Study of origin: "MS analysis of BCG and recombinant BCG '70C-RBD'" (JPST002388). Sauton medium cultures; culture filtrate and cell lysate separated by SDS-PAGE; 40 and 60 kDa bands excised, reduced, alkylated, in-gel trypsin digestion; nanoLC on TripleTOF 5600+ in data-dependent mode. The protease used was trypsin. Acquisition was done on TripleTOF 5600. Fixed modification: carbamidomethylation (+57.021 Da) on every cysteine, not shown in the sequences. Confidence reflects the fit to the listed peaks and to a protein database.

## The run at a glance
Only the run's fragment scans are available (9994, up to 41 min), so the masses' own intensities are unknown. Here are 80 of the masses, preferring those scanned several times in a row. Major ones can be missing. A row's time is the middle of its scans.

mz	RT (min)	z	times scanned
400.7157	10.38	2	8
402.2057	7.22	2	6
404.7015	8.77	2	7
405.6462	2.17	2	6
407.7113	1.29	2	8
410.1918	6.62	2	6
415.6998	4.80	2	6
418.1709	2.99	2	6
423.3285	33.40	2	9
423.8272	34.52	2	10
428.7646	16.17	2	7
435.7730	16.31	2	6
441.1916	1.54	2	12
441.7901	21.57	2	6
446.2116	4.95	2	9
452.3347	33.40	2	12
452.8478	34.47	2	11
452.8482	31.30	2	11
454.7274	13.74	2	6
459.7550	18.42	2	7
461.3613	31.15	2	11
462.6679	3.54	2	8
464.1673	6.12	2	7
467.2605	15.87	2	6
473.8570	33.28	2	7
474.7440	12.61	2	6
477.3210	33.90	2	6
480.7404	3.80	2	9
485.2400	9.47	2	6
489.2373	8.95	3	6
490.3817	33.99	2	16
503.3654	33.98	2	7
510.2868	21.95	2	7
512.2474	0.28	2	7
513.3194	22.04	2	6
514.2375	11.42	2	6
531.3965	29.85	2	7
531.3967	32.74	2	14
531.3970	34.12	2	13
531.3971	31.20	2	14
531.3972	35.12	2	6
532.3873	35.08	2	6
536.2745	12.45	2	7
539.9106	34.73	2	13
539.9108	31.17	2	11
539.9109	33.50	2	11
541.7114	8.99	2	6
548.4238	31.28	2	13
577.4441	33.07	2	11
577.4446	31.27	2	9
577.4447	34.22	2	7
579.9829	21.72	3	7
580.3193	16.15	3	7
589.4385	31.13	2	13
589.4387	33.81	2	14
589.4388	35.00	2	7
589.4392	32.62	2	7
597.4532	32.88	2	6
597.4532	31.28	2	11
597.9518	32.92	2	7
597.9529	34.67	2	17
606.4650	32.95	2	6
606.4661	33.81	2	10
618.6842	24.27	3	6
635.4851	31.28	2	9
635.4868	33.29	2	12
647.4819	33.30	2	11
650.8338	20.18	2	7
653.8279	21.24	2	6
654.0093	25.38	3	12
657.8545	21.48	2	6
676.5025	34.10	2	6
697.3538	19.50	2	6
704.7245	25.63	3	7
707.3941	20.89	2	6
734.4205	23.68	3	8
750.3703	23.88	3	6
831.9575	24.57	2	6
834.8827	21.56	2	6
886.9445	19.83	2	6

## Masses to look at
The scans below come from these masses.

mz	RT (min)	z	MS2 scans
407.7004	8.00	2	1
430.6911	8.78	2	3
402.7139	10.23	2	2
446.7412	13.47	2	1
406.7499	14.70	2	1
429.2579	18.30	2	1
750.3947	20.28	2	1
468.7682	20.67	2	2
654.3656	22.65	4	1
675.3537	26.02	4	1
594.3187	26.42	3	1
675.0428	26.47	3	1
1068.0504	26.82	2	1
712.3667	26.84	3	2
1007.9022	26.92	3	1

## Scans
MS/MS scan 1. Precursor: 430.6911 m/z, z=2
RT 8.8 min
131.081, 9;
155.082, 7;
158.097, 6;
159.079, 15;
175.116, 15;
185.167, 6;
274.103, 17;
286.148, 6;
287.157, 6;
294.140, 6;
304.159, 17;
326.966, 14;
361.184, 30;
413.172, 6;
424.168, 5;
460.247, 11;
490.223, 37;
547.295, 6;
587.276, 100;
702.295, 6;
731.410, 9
Identified fragments: [(131.081, "a2"), (155.082, "internal PG"), (159.079, "b2"), (175.116, "y1"), (274.103, "b3"), (286.148, "y2-H2O"), (294.140, "y5^2"), (304.159, "y2"), (490.223, "y4"), (587.276, "y5"), (702.295, "y6")]
Candidate: SADPGEER
Match probability: 99%

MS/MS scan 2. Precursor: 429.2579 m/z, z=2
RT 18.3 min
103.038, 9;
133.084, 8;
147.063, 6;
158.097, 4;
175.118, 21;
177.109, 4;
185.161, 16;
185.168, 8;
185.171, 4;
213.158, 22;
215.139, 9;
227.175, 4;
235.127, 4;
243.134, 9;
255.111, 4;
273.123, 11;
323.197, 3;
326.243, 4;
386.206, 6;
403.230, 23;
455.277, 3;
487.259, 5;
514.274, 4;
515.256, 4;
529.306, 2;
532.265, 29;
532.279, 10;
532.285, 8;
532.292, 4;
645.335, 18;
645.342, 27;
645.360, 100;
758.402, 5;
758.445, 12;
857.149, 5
Identified fragments: [(158.097, "y1-NH3"), (175.118, "y1"), (185.168, "a2"), (213.158, "b2"), (215.139, "internal LE-CO"), (227.175, "internal LL"), (243.134, "internal LE"), (273.123, "y2-NH3"), (326.243, "b3"), (386.206, "y3-NH3"), (403.230, "y3"), (455.277, "b4"), (514.274, "y4-H2O"), (515.256, "y4-NH3"), (532.279, "y4"), (645.360, "y5"), (758.445, "y6")]
Candidate: VLLEIDR
Match probability: 99%

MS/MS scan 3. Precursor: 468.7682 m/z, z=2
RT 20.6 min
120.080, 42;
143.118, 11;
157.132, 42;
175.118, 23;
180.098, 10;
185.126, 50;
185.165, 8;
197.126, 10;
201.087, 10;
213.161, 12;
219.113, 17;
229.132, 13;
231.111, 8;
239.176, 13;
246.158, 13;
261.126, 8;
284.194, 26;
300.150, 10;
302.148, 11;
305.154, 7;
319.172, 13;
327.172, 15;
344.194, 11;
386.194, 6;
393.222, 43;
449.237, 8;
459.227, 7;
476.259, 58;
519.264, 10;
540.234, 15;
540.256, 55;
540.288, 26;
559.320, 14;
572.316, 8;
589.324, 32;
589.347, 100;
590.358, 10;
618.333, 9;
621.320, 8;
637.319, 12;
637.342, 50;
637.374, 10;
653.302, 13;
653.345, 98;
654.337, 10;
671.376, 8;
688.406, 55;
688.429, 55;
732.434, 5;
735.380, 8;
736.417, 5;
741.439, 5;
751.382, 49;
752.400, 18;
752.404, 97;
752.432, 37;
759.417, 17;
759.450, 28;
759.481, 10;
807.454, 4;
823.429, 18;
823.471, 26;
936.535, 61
Identified fragments: [(120.080, "imm. F"), (157.132, "a2"), (175.118, "y1"), (185.126, "b2"), (229.132, "y2-NH3"), (246.158, "y2"), (284.194, "b3"), (327.172, "y5^2"), (393.222, "y3"), (476.259, "y4-CH4SO"), (540.256, "y4"), (589.347, "y5-CH4SO"), (590.358, "y5-CH4SO 13C"), (653.345, "y5"), (654.337, "y5 13C"), (688.406, "y6-CH4SO"), (735.380, "y6-NH3"), (752.404, "y6"), (759.450, "y7-CH4SO"), (823.429, "y7"), (936.535, "precursor")]
Candidate: LAVLM(ox)FAR
Match probability: 99%

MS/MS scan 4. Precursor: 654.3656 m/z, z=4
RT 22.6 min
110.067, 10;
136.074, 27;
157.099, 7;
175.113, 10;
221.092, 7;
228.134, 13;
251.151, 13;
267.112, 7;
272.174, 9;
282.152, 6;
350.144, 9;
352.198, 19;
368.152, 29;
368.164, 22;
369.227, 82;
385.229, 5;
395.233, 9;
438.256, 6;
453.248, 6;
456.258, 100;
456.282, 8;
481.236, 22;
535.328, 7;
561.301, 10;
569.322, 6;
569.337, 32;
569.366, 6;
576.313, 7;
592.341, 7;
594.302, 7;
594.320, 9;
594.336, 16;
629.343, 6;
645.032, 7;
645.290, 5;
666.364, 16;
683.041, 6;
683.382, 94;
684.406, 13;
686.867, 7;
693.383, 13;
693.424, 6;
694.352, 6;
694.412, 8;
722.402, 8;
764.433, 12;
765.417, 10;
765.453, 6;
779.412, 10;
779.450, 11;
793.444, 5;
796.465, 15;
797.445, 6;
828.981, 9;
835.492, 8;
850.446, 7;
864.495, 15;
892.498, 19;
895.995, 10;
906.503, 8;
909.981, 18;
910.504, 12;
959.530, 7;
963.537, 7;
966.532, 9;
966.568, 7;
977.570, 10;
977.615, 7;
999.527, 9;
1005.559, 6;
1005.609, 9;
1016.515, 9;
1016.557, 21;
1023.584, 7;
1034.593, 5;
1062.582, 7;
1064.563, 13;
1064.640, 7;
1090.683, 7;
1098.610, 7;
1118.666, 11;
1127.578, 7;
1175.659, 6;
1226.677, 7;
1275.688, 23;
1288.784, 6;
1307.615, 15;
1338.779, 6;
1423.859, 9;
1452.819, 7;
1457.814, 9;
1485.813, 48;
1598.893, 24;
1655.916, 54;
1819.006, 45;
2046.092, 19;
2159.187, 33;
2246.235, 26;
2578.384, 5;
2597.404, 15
Identified fragments: [(136.074, "imm. Y"), (175.113, "y1"), (221.092, "internal GY"), (228.134, "internal LN"), (251.151, "internal HL"), (267.112, "internal EH"), (272.174, "y2"), (350.144, "b3-H2O"), (352.198, "y3-NH3"), (368.152, "b3"), (369.227, "y3"), (395.233, "internal LSPP"), (438.256, "y4-H2O"), (453.248, "a4"), (456.258, "y4"), (481.236, "b4"), (535.328, "internal PGGPII"), (569.337, "y5"), (576.313, "b5-H2O"), (594.320, "b5"), (629.343, "b13-H2O^2"), (666.364, "y6-NH3"), (683.382, "y6"), (686.867, "b14^2"), (693.383, "b6"), (764.433, "b7"), (779.450, "y7-NH3"), (796.465, "y7"), (909.981, "b18^2"), (959.530, "y8"), (966.532, "b19^2"), (999.527, "y9-NH3"), (1016.557, "y9"), (1023.584, "b20^2"), (1064.563, "b10"), (1275.688, "b13"), (1457.814, "a15"), (1485.813, "b15"), (1598.893, "b16"), (1655.916, "b17"), (1819.006, "b18"), (2046.092, "b20"), (2159.187, "b21"), (2246.235, "b22")]
Candidate: TEHLLVAGSRPGGPIIGYLNLSPPR
Match probability: 99%

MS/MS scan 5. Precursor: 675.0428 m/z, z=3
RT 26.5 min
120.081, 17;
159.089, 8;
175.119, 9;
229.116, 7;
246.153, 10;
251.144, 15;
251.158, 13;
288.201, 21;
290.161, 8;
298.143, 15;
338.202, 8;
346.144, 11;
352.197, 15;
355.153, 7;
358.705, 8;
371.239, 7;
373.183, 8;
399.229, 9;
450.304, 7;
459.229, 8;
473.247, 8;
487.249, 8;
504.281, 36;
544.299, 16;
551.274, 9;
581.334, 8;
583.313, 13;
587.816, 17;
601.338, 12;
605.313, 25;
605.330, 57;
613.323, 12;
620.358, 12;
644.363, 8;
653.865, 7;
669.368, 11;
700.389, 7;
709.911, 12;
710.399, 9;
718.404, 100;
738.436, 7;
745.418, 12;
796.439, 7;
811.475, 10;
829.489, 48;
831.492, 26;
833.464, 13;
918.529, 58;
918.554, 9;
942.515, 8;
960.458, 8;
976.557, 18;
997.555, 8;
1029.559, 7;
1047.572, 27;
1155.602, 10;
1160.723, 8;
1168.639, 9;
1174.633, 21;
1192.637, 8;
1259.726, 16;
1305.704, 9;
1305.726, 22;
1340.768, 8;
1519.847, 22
Identified fragments: [(120.081, "imm. F"), (175.119, "y1"), (251.144, "b2"), (288.201, "y2"), (352.197, "b3"), (358.705, "b7^2"), (399.229, "y3-H2O"), (487.249, "y4-NH3"), (504.281, "y4"), (544.299, "b10-H2O^2"), (587.816, "b11-H2O^2"), (601.338, "b6-H2O"), (605.330, "y5"), (644.363, "b12-H2O^2"), (669.368, "precursor-NH3^3"), (700.389, "y6-H2O"), (709.911, "b13^2"), (718.404, "y6"), (811.475, "b8-H2O"), (829.489, "b8"), (831.492, "y7"), (918.529, "y8"), (976.557, "b9"), (1029.559, "y9-H2O"), (1047.572, "y9"), (1174.633, "b11-H2O"), (1192.637, "b11"), (1305.726, "b12"), (1519.847, "b14")]
Candidate: LHTPIGPLFESLITSELR
Match probability: 99%

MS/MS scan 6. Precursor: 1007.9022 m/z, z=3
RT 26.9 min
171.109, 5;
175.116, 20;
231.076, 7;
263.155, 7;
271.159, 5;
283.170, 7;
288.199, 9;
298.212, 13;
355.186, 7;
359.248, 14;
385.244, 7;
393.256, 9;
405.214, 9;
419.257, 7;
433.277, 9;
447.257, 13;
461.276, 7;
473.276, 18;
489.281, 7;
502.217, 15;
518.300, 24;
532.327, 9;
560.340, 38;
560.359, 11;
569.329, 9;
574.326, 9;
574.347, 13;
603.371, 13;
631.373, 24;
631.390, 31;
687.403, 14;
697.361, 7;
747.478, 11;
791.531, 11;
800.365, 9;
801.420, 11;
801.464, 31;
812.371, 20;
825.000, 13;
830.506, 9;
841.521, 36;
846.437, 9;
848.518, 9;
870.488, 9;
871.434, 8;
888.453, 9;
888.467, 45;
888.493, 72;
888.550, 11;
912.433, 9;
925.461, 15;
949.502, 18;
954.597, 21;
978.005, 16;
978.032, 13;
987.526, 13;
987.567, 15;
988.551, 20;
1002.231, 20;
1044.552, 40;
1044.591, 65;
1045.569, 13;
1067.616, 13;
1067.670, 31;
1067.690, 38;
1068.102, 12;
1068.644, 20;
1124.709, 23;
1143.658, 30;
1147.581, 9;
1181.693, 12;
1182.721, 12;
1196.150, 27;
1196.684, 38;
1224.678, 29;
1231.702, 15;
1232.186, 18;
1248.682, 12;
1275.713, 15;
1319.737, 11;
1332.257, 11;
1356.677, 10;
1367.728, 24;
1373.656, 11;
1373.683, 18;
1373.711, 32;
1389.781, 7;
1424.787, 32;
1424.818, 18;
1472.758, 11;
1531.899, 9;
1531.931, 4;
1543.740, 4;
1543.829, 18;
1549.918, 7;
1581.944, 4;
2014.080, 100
Identified fragments: [(171.109, "internal VA"), (175.116, "y1"), (288.199, "y2"), (298.212, "b3"), (359.248, "y3"), (405.214, "internal AYVA"), (433.277, "a4"), (447.257, "internal LAYV"), (461.276, "b4"), (473.276, "y4"), (560.340, "b5"), (574.326, "y5"), (631.373, "b6"), (687.403, "y6"), (801.464, "y7"), (841.521, "b8"), (870.488, "y8-H2O"), (871.434, "y8-NH3"), (888.493, "y8"), (949.502, "y19^2"), (954.597, "b9"), (978.005, "y20^2"), (987.567, "y9"), (1002.231, "precursor-NH3^3"), (1044.591, "y10"), (1067.690, "b10"), (1124.709, "b11"), (1143.658, "y11"), (1181.693, "b12"), (1196.150, "y24^2"), (1231.702, "y25^2"), (1232.186, "y25^2 13C"), (1356.677, "y13-NH3"), (1373.711, "y13"), (1389.781, "y28-NH3^2"), (1472.758, "y14"), (1531.931, "b16-H2O"), (1543.829, "y15"), (1549.918, "b16")]
Candidate: ILAYVAPILLGGPVTAVDDVGVSNITNALR
Match probability: 99%

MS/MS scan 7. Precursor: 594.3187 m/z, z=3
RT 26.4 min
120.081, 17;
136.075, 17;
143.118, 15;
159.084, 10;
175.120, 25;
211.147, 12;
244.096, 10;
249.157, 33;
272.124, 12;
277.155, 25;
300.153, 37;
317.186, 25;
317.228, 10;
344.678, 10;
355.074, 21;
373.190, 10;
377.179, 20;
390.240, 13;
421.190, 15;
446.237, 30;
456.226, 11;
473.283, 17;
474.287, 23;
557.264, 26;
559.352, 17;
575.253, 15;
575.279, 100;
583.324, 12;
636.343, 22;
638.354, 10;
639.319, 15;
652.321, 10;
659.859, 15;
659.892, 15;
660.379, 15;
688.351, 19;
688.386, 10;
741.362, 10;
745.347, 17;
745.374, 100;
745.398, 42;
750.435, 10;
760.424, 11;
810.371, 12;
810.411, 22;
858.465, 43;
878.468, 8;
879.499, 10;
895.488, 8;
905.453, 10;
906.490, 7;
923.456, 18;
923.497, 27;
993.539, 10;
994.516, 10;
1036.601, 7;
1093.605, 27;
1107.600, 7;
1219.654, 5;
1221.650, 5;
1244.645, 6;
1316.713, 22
Identified fragments: [(120.081, "imm. F"), (136.075, "imm. Y"), (175.120, "y1"), (249.157, "a2"), (272.124, "internal EAA"), (277.155, "b2"), (300.153, "internal GEL"), (317.186, "y3"), (344.678, "y6^2"), (373.190, "y7^2"), (390.240, "b3"), (446.237, "y4"), (557.264, "y5-H2O"), (575.279, "y5"), (688.351, "y6"), (745.374, "y7"), (810.411, "b7"), (858.465, "y8"), (895.488, "a8"), (905.453, "b8-H2O"), (923.497, "b8"), (1036.601, "b9"), (1093.605, "b10"), (1244.645, "y12")]
Candidate: YLLFSGELIGIEEAAR
Match probability: 99%

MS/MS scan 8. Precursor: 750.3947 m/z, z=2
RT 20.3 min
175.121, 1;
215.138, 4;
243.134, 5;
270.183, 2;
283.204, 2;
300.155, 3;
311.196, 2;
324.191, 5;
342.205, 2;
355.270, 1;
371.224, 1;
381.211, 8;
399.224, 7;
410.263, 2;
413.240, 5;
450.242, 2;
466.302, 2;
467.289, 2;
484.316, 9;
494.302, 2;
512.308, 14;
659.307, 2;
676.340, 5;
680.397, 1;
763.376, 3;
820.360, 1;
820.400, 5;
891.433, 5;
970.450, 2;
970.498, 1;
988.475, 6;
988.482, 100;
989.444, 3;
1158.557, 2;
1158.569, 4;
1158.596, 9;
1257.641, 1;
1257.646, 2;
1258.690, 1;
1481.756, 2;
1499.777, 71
Identified fragments: [(175.121, "y1"), (215.138, "a2"), (243.134, "b2"), (270.183, "internal LVG"), (324.191, "b3-H2O"), (342.205, "b3"), (371.224, "a4"), (381.211, "b4-H2O"), (399.224, "b4"), (450.242, "y3"), (484.316, "a5"), (494.302, "b5-H2O"), (512.308, "b5"), (659.307, "y5-NH3"), (676.340, "y5"), (680.397, "b7"), (763.376, "y6"), (820.400, "y7"), (891.433, "y8"), (988.482, "y9"), (1158.596, "y11"), (1257.646, "y12"), (1499.777, "precursor")]
Candidate: ELVGLPAGSPEFQR
Match probability: 99%

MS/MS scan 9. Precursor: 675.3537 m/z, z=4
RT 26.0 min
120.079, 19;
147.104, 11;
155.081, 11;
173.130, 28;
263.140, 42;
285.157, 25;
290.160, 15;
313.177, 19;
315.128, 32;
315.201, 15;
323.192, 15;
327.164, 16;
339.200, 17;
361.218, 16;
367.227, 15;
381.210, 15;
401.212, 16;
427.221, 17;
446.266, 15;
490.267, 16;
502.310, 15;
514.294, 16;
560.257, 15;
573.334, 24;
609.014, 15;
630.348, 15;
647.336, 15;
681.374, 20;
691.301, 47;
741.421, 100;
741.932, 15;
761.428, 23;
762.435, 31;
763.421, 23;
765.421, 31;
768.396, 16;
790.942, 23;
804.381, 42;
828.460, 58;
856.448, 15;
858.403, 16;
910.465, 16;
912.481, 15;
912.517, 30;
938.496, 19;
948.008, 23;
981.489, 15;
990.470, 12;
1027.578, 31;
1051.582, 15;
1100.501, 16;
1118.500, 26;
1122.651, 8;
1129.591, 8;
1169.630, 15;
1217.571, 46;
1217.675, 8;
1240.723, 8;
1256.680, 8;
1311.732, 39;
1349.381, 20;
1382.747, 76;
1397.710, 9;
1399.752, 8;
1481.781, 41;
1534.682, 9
Identified fragments: [(120.079, "imm. F"), (285.157, "internal AAAA"), (315.128, "b3"), (446.266, "y4"), (490.267, "internal FQTL"), (514.294, "y10^2"), (647.336, "y14-H2O^2"), (691.301, "b6"), (741.421, "y16^2"), (741.932, "y16^2 13C"), (790.942, "y17^2"), (804.381, "b7"), (828.460, "y8"), (858.403, "b8-NH3"), (912.481, "y19^2"), (938.496, "y9-H2O"), (948.008, "y20^2"), (990.470, "b9"), (1027.578, "y10"), (1100.501, "b10-H2O"), (1118.500, "b10"), (1169.630, "y12"), (1217.571, "b11"), (1240.723, "y13"), (1311.732, "y14"), (1382.747, "y15"), (1481.781, "y16")]
Candidate: NAEFQTLADQVVAAAAAAKPADVDALK
Match probability: 99%

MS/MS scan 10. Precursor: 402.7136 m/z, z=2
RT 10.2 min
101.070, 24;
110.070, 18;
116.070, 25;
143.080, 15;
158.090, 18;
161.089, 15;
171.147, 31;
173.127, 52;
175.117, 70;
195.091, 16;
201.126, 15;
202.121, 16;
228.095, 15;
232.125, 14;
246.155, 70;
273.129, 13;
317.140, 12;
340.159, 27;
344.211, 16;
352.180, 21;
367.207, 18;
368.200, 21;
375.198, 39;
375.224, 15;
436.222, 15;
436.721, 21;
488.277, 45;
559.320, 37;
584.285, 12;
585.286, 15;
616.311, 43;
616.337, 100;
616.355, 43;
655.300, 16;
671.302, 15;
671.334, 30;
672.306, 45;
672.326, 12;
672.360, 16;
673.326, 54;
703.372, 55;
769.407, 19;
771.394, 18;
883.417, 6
Identified fragments: [(158.090, "y1-NH3"), (161.089, "a2"), (175.117, "y1"), (228.095, "b3-H2O"), (246.155, "y2"), (317.140, "b4"), (352.180, "y7^2"), (375.198, "y3"), (488.277, "y4"), (559.320, "y5"), (616.337, "y6"), (703.372, "y7")]
Candidate: TSGAIEAR
Match probability: 99%

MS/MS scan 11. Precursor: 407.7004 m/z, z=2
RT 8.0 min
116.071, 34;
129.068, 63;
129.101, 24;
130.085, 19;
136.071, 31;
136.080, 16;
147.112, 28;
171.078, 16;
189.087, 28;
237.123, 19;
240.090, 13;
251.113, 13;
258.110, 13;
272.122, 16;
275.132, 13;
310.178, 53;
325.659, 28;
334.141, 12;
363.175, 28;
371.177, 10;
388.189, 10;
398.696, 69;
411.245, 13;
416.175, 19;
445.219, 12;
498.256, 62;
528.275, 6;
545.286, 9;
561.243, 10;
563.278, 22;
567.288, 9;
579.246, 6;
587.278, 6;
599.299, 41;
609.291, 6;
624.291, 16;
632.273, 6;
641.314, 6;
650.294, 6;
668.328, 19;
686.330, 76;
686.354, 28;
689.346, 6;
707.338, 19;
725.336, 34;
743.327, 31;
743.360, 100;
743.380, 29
Identified fragments: [(129.068, "b2"), (129.101, "y1-H2O"), (130.085, "y1-NH3"), (147.112, "y1"), (171.078, "internal ST-H2O"), (189.087, "internal ST"), (310.178, "y2"), (363.175, "y7-H2O^2"), (398.696, "precursor-H2O^2"), (498.256, "y4"), (599.299, "y5"), (650.294, "b7-H2O"), (668.328, "y6-H2O"), (686.330, "y6"), (725.336, "y7-H2O"), (743.360, "y7")]
Candidate: AGSTSTYK
Match probability: 99%

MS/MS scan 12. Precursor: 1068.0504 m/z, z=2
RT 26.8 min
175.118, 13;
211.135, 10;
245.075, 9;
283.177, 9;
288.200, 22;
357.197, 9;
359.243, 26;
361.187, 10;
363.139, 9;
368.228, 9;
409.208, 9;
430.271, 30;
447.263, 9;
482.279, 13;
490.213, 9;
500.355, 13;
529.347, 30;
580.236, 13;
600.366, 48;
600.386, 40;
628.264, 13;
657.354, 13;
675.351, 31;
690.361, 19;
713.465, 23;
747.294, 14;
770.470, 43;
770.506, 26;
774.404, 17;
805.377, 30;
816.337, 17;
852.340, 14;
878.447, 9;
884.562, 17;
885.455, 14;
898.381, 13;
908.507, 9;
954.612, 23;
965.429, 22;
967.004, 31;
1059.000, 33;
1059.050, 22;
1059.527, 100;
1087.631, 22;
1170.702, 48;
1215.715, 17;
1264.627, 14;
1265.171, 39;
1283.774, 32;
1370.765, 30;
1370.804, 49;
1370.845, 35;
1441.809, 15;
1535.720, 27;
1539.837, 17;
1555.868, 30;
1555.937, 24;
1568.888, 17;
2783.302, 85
Identified fragments: [(175.118, "y1"), (288.200, "y2"), (359.243, "y3"), (430.271, "y4"), (529.347, "y5"), (580.236, "b5"), (600.386, "y6"), (713.465, "y7"), (747.294, "b7-H2O"), (770.506, "y8"), (852.340, "b8"), (954.612, "y10"), (965.429, "b9"), (1059.050, "precursor-H2O^2"), (1059.527, "precursor-NH3^2"), (1170.702, "y12"), (1283.774, "y13"), (1370.804, "y14"), (1441.809, "y15"), (1535.720, "b15"), (1555.868, "y16")]
Candidate: ESYAENASLTDALGIAVAALR
Match probability: 99%

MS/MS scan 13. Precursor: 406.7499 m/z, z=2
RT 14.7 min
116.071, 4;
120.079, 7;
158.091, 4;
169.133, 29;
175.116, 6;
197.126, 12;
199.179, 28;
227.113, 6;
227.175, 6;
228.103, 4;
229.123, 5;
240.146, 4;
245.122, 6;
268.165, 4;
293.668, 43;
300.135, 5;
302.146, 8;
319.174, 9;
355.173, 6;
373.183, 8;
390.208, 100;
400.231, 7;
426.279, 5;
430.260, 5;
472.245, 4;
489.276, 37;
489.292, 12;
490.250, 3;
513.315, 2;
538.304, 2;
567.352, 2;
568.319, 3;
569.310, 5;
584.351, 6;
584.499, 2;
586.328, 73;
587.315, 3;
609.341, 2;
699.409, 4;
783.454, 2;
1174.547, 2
Identified fragments: [(158.091, "y1-NH3"), (169.133, "internal PV-CO"), (175.116, "y1"), (197.126, "internal PV"), (199.179, "a2"), (227.175, "b2"), (245.122, "y2-NH3"), (268.165, "internal PVA"), (293.668, "y6^2"), (302.146, "y3-NH3"), (319.174, "y3"), (373.183, "y4-NH3"), (390.208, "y4"), (472.245, "y5-NH3"), (489.276, "y5"), (568.319, "y6-H2O"), (586.328, "y6"), (699.409, "y7")]
Candidate: LLPVAGSR
Match probability: 90%

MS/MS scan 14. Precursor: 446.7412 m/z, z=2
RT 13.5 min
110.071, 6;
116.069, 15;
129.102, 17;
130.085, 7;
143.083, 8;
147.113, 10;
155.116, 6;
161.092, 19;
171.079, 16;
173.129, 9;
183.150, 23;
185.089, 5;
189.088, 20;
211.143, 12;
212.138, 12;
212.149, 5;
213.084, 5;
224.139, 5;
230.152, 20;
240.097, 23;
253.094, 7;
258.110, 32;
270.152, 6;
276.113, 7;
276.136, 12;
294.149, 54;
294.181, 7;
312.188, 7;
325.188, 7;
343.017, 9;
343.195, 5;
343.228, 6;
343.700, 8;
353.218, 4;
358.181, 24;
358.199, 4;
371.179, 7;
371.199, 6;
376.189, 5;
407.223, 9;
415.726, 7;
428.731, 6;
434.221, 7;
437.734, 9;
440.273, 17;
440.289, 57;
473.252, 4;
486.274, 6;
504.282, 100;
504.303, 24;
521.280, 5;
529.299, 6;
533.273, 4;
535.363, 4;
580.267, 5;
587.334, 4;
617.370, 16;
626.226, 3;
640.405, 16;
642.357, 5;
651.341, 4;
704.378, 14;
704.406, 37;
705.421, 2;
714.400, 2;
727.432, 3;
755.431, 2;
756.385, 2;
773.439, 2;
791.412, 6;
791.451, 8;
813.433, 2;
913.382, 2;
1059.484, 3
Identified fragments: [(129.102, "y1-H2O"), (130.085, "y1-NH3"), (147.113, "y1"), (161.092, "a2"), (171.079, "b2-H2O"), (183.150, "internal IP-CO"), (189.088, "b2"), (211.143, "internal IP"), (230.152, "y2-CH4SO"), (258.110, "b3-H2O"), (276.113, "b3"), (276.136, "y2-H2O"), (294.149, "y2"), (343.700, "y6-H2O^2"), (358.181, "internal PIM(ox)"), (371.199, "b4-H2O"), (407.223, "y3"), (437.734, "precursor-H2O^2"), (440.289, "y4-CH4SO"), (486.274, "b5"), (504.282, "y4"), (617.370, "y5"), (640.405, "y6-CH4SO"), (704.406, "y6"), (727.432, "y7-CH4SO"), (773.439, "y7-H2O"), (791.451, "y7")]
Candidate: TSSIPIM(ox)K
Match probability: 99%

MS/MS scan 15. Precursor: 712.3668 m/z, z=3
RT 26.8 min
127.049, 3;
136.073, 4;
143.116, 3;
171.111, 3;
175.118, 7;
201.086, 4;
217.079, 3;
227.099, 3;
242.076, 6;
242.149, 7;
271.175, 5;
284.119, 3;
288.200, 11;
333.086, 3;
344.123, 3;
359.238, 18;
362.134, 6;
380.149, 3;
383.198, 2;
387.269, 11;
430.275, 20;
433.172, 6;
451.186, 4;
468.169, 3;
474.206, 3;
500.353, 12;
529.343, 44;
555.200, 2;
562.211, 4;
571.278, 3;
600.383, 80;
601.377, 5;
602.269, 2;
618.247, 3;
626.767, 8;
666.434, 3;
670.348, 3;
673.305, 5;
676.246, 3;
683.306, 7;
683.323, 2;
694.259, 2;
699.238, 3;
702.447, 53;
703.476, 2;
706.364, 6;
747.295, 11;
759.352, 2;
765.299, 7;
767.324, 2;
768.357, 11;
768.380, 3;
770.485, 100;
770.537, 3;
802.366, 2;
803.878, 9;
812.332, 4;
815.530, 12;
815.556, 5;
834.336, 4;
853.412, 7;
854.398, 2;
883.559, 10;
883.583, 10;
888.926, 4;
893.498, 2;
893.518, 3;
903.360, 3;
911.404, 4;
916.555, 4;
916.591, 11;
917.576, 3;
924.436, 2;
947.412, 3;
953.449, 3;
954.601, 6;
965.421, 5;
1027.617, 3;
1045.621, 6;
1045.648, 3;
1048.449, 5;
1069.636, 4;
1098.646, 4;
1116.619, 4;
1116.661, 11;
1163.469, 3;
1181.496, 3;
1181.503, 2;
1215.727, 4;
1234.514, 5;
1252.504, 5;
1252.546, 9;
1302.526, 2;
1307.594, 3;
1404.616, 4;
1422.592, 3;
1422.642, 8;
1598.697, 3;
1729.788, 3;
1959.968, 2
The same neutral mass as scan 12, at another charge and at about the same time. The peaks in common include scan 12's b9, y1, y2, y3, y4, y5, y6 and y10.
Identified fragments: [(136.073, "imm. Y"), (143.116, "internal LG-CO"), (171.111, "internal LG"), (175.118, "y1"), (201.086, "internal AE"), (217.079, "b2"), (242.149, "internal ALG"), (271.175, "y2-NH3"), (288.200, "y2"), (359.238, "y3"), (362.134, "b3-H2O"), (380.149, "b3"), (430.275, "y4"), (433.172, "b4-H2O"), (451.186, "b4"), (529.343, "y5"), (562.211, "b5-H2O"), (600.383, "y6"), (601.377, "y6 13C"), (676.246, "b6-H2O"), (694.259, "b6"), (706.364, "precursor-H2O^3"), (747.295, "b7-H2O"), (765.299, "b7"), (770.485, "y8"), (834.336, "b8-H2O"), (883.583, "y9"), (947.412, "b9-H2O"), (954.601, "y10"), (965.421, "b9"), (1048.449, "b10-H2O"), (1069.636, "y11"), (1163.469, "b11-H2O"), (1181.496, "b11"), (1234.514, "b12-H2O"), (1252.546, "b12"), (1404.616, "b14-H2O"), (1422.642, "b14")]
Candidate: ESYAENASLTDALGIAVAALR
Match probability: 99%

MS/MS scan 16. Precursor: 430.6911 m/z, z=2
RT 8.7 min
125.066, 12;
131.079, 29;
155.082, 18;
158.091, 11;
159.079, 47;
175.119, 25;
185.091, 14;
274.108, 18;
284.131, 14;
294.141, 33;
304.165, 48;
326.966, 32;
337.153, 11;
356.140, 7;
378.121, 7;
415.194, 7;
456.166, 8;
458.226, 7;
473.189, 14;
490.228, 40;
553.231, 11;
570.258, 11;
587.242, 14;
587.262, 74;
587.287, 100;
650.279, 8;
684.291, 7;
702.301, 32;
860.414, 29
The same precursor as scan 1 and at about the same time. Recurring here: scan 1's b2, b3, y1, y2, y4, y5, y5^2 and y6.
Identified fragments: [(131.079, "a2"), (155.082, "internal PG"), (158.091, "y1-NH3"), (159.079, "b2"), (175.119, "y1"), (274.108, "b3"), (284.131, "internal ADP"), (294.141, "y5^2"), (304.165, "y2"), (415.194, "y3-H2O"), (473.189, "y4-NH3"), (490.228, "y4"), (570.258, "y5-NH3"), (587.287, "y5"), (684.291, "y6-H2O"), (702.301, "y6")]
Candidate: SADPGEER
Match probability: 99%

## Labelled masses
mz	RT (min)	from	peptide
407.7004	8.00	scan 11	AGSTSTYK
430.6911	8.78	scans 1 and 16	SADPGEER
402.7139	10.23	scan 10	TSGAIEAR
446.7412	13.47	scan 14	TSSIPIM(ox)K
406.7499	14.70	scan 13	LLPVAGSR
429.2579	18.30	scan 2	VLLEIDR
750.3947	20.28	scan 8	ELVGLPAGSPEFQR
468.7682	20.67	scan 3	LAVLM(ox)FAR
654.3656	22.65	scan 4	TEHLLVAGSRPGGPIIGYLNLSPPR
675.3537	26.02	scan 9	NAEFQTLADQVVAAAAAAKPADVDALK
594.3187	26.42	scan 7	YLLFSGELIGIEEAAR
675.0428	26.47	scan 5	LHTPIGPLFESLITSELR
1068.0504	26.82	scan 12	ESYAENASLTDALGIAVAALR
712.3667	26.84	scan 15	ESYAENASLTDALGIAVAALR
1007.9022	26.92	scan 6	ILAYVAPILLGGPVTAVDDVGVSNITNALR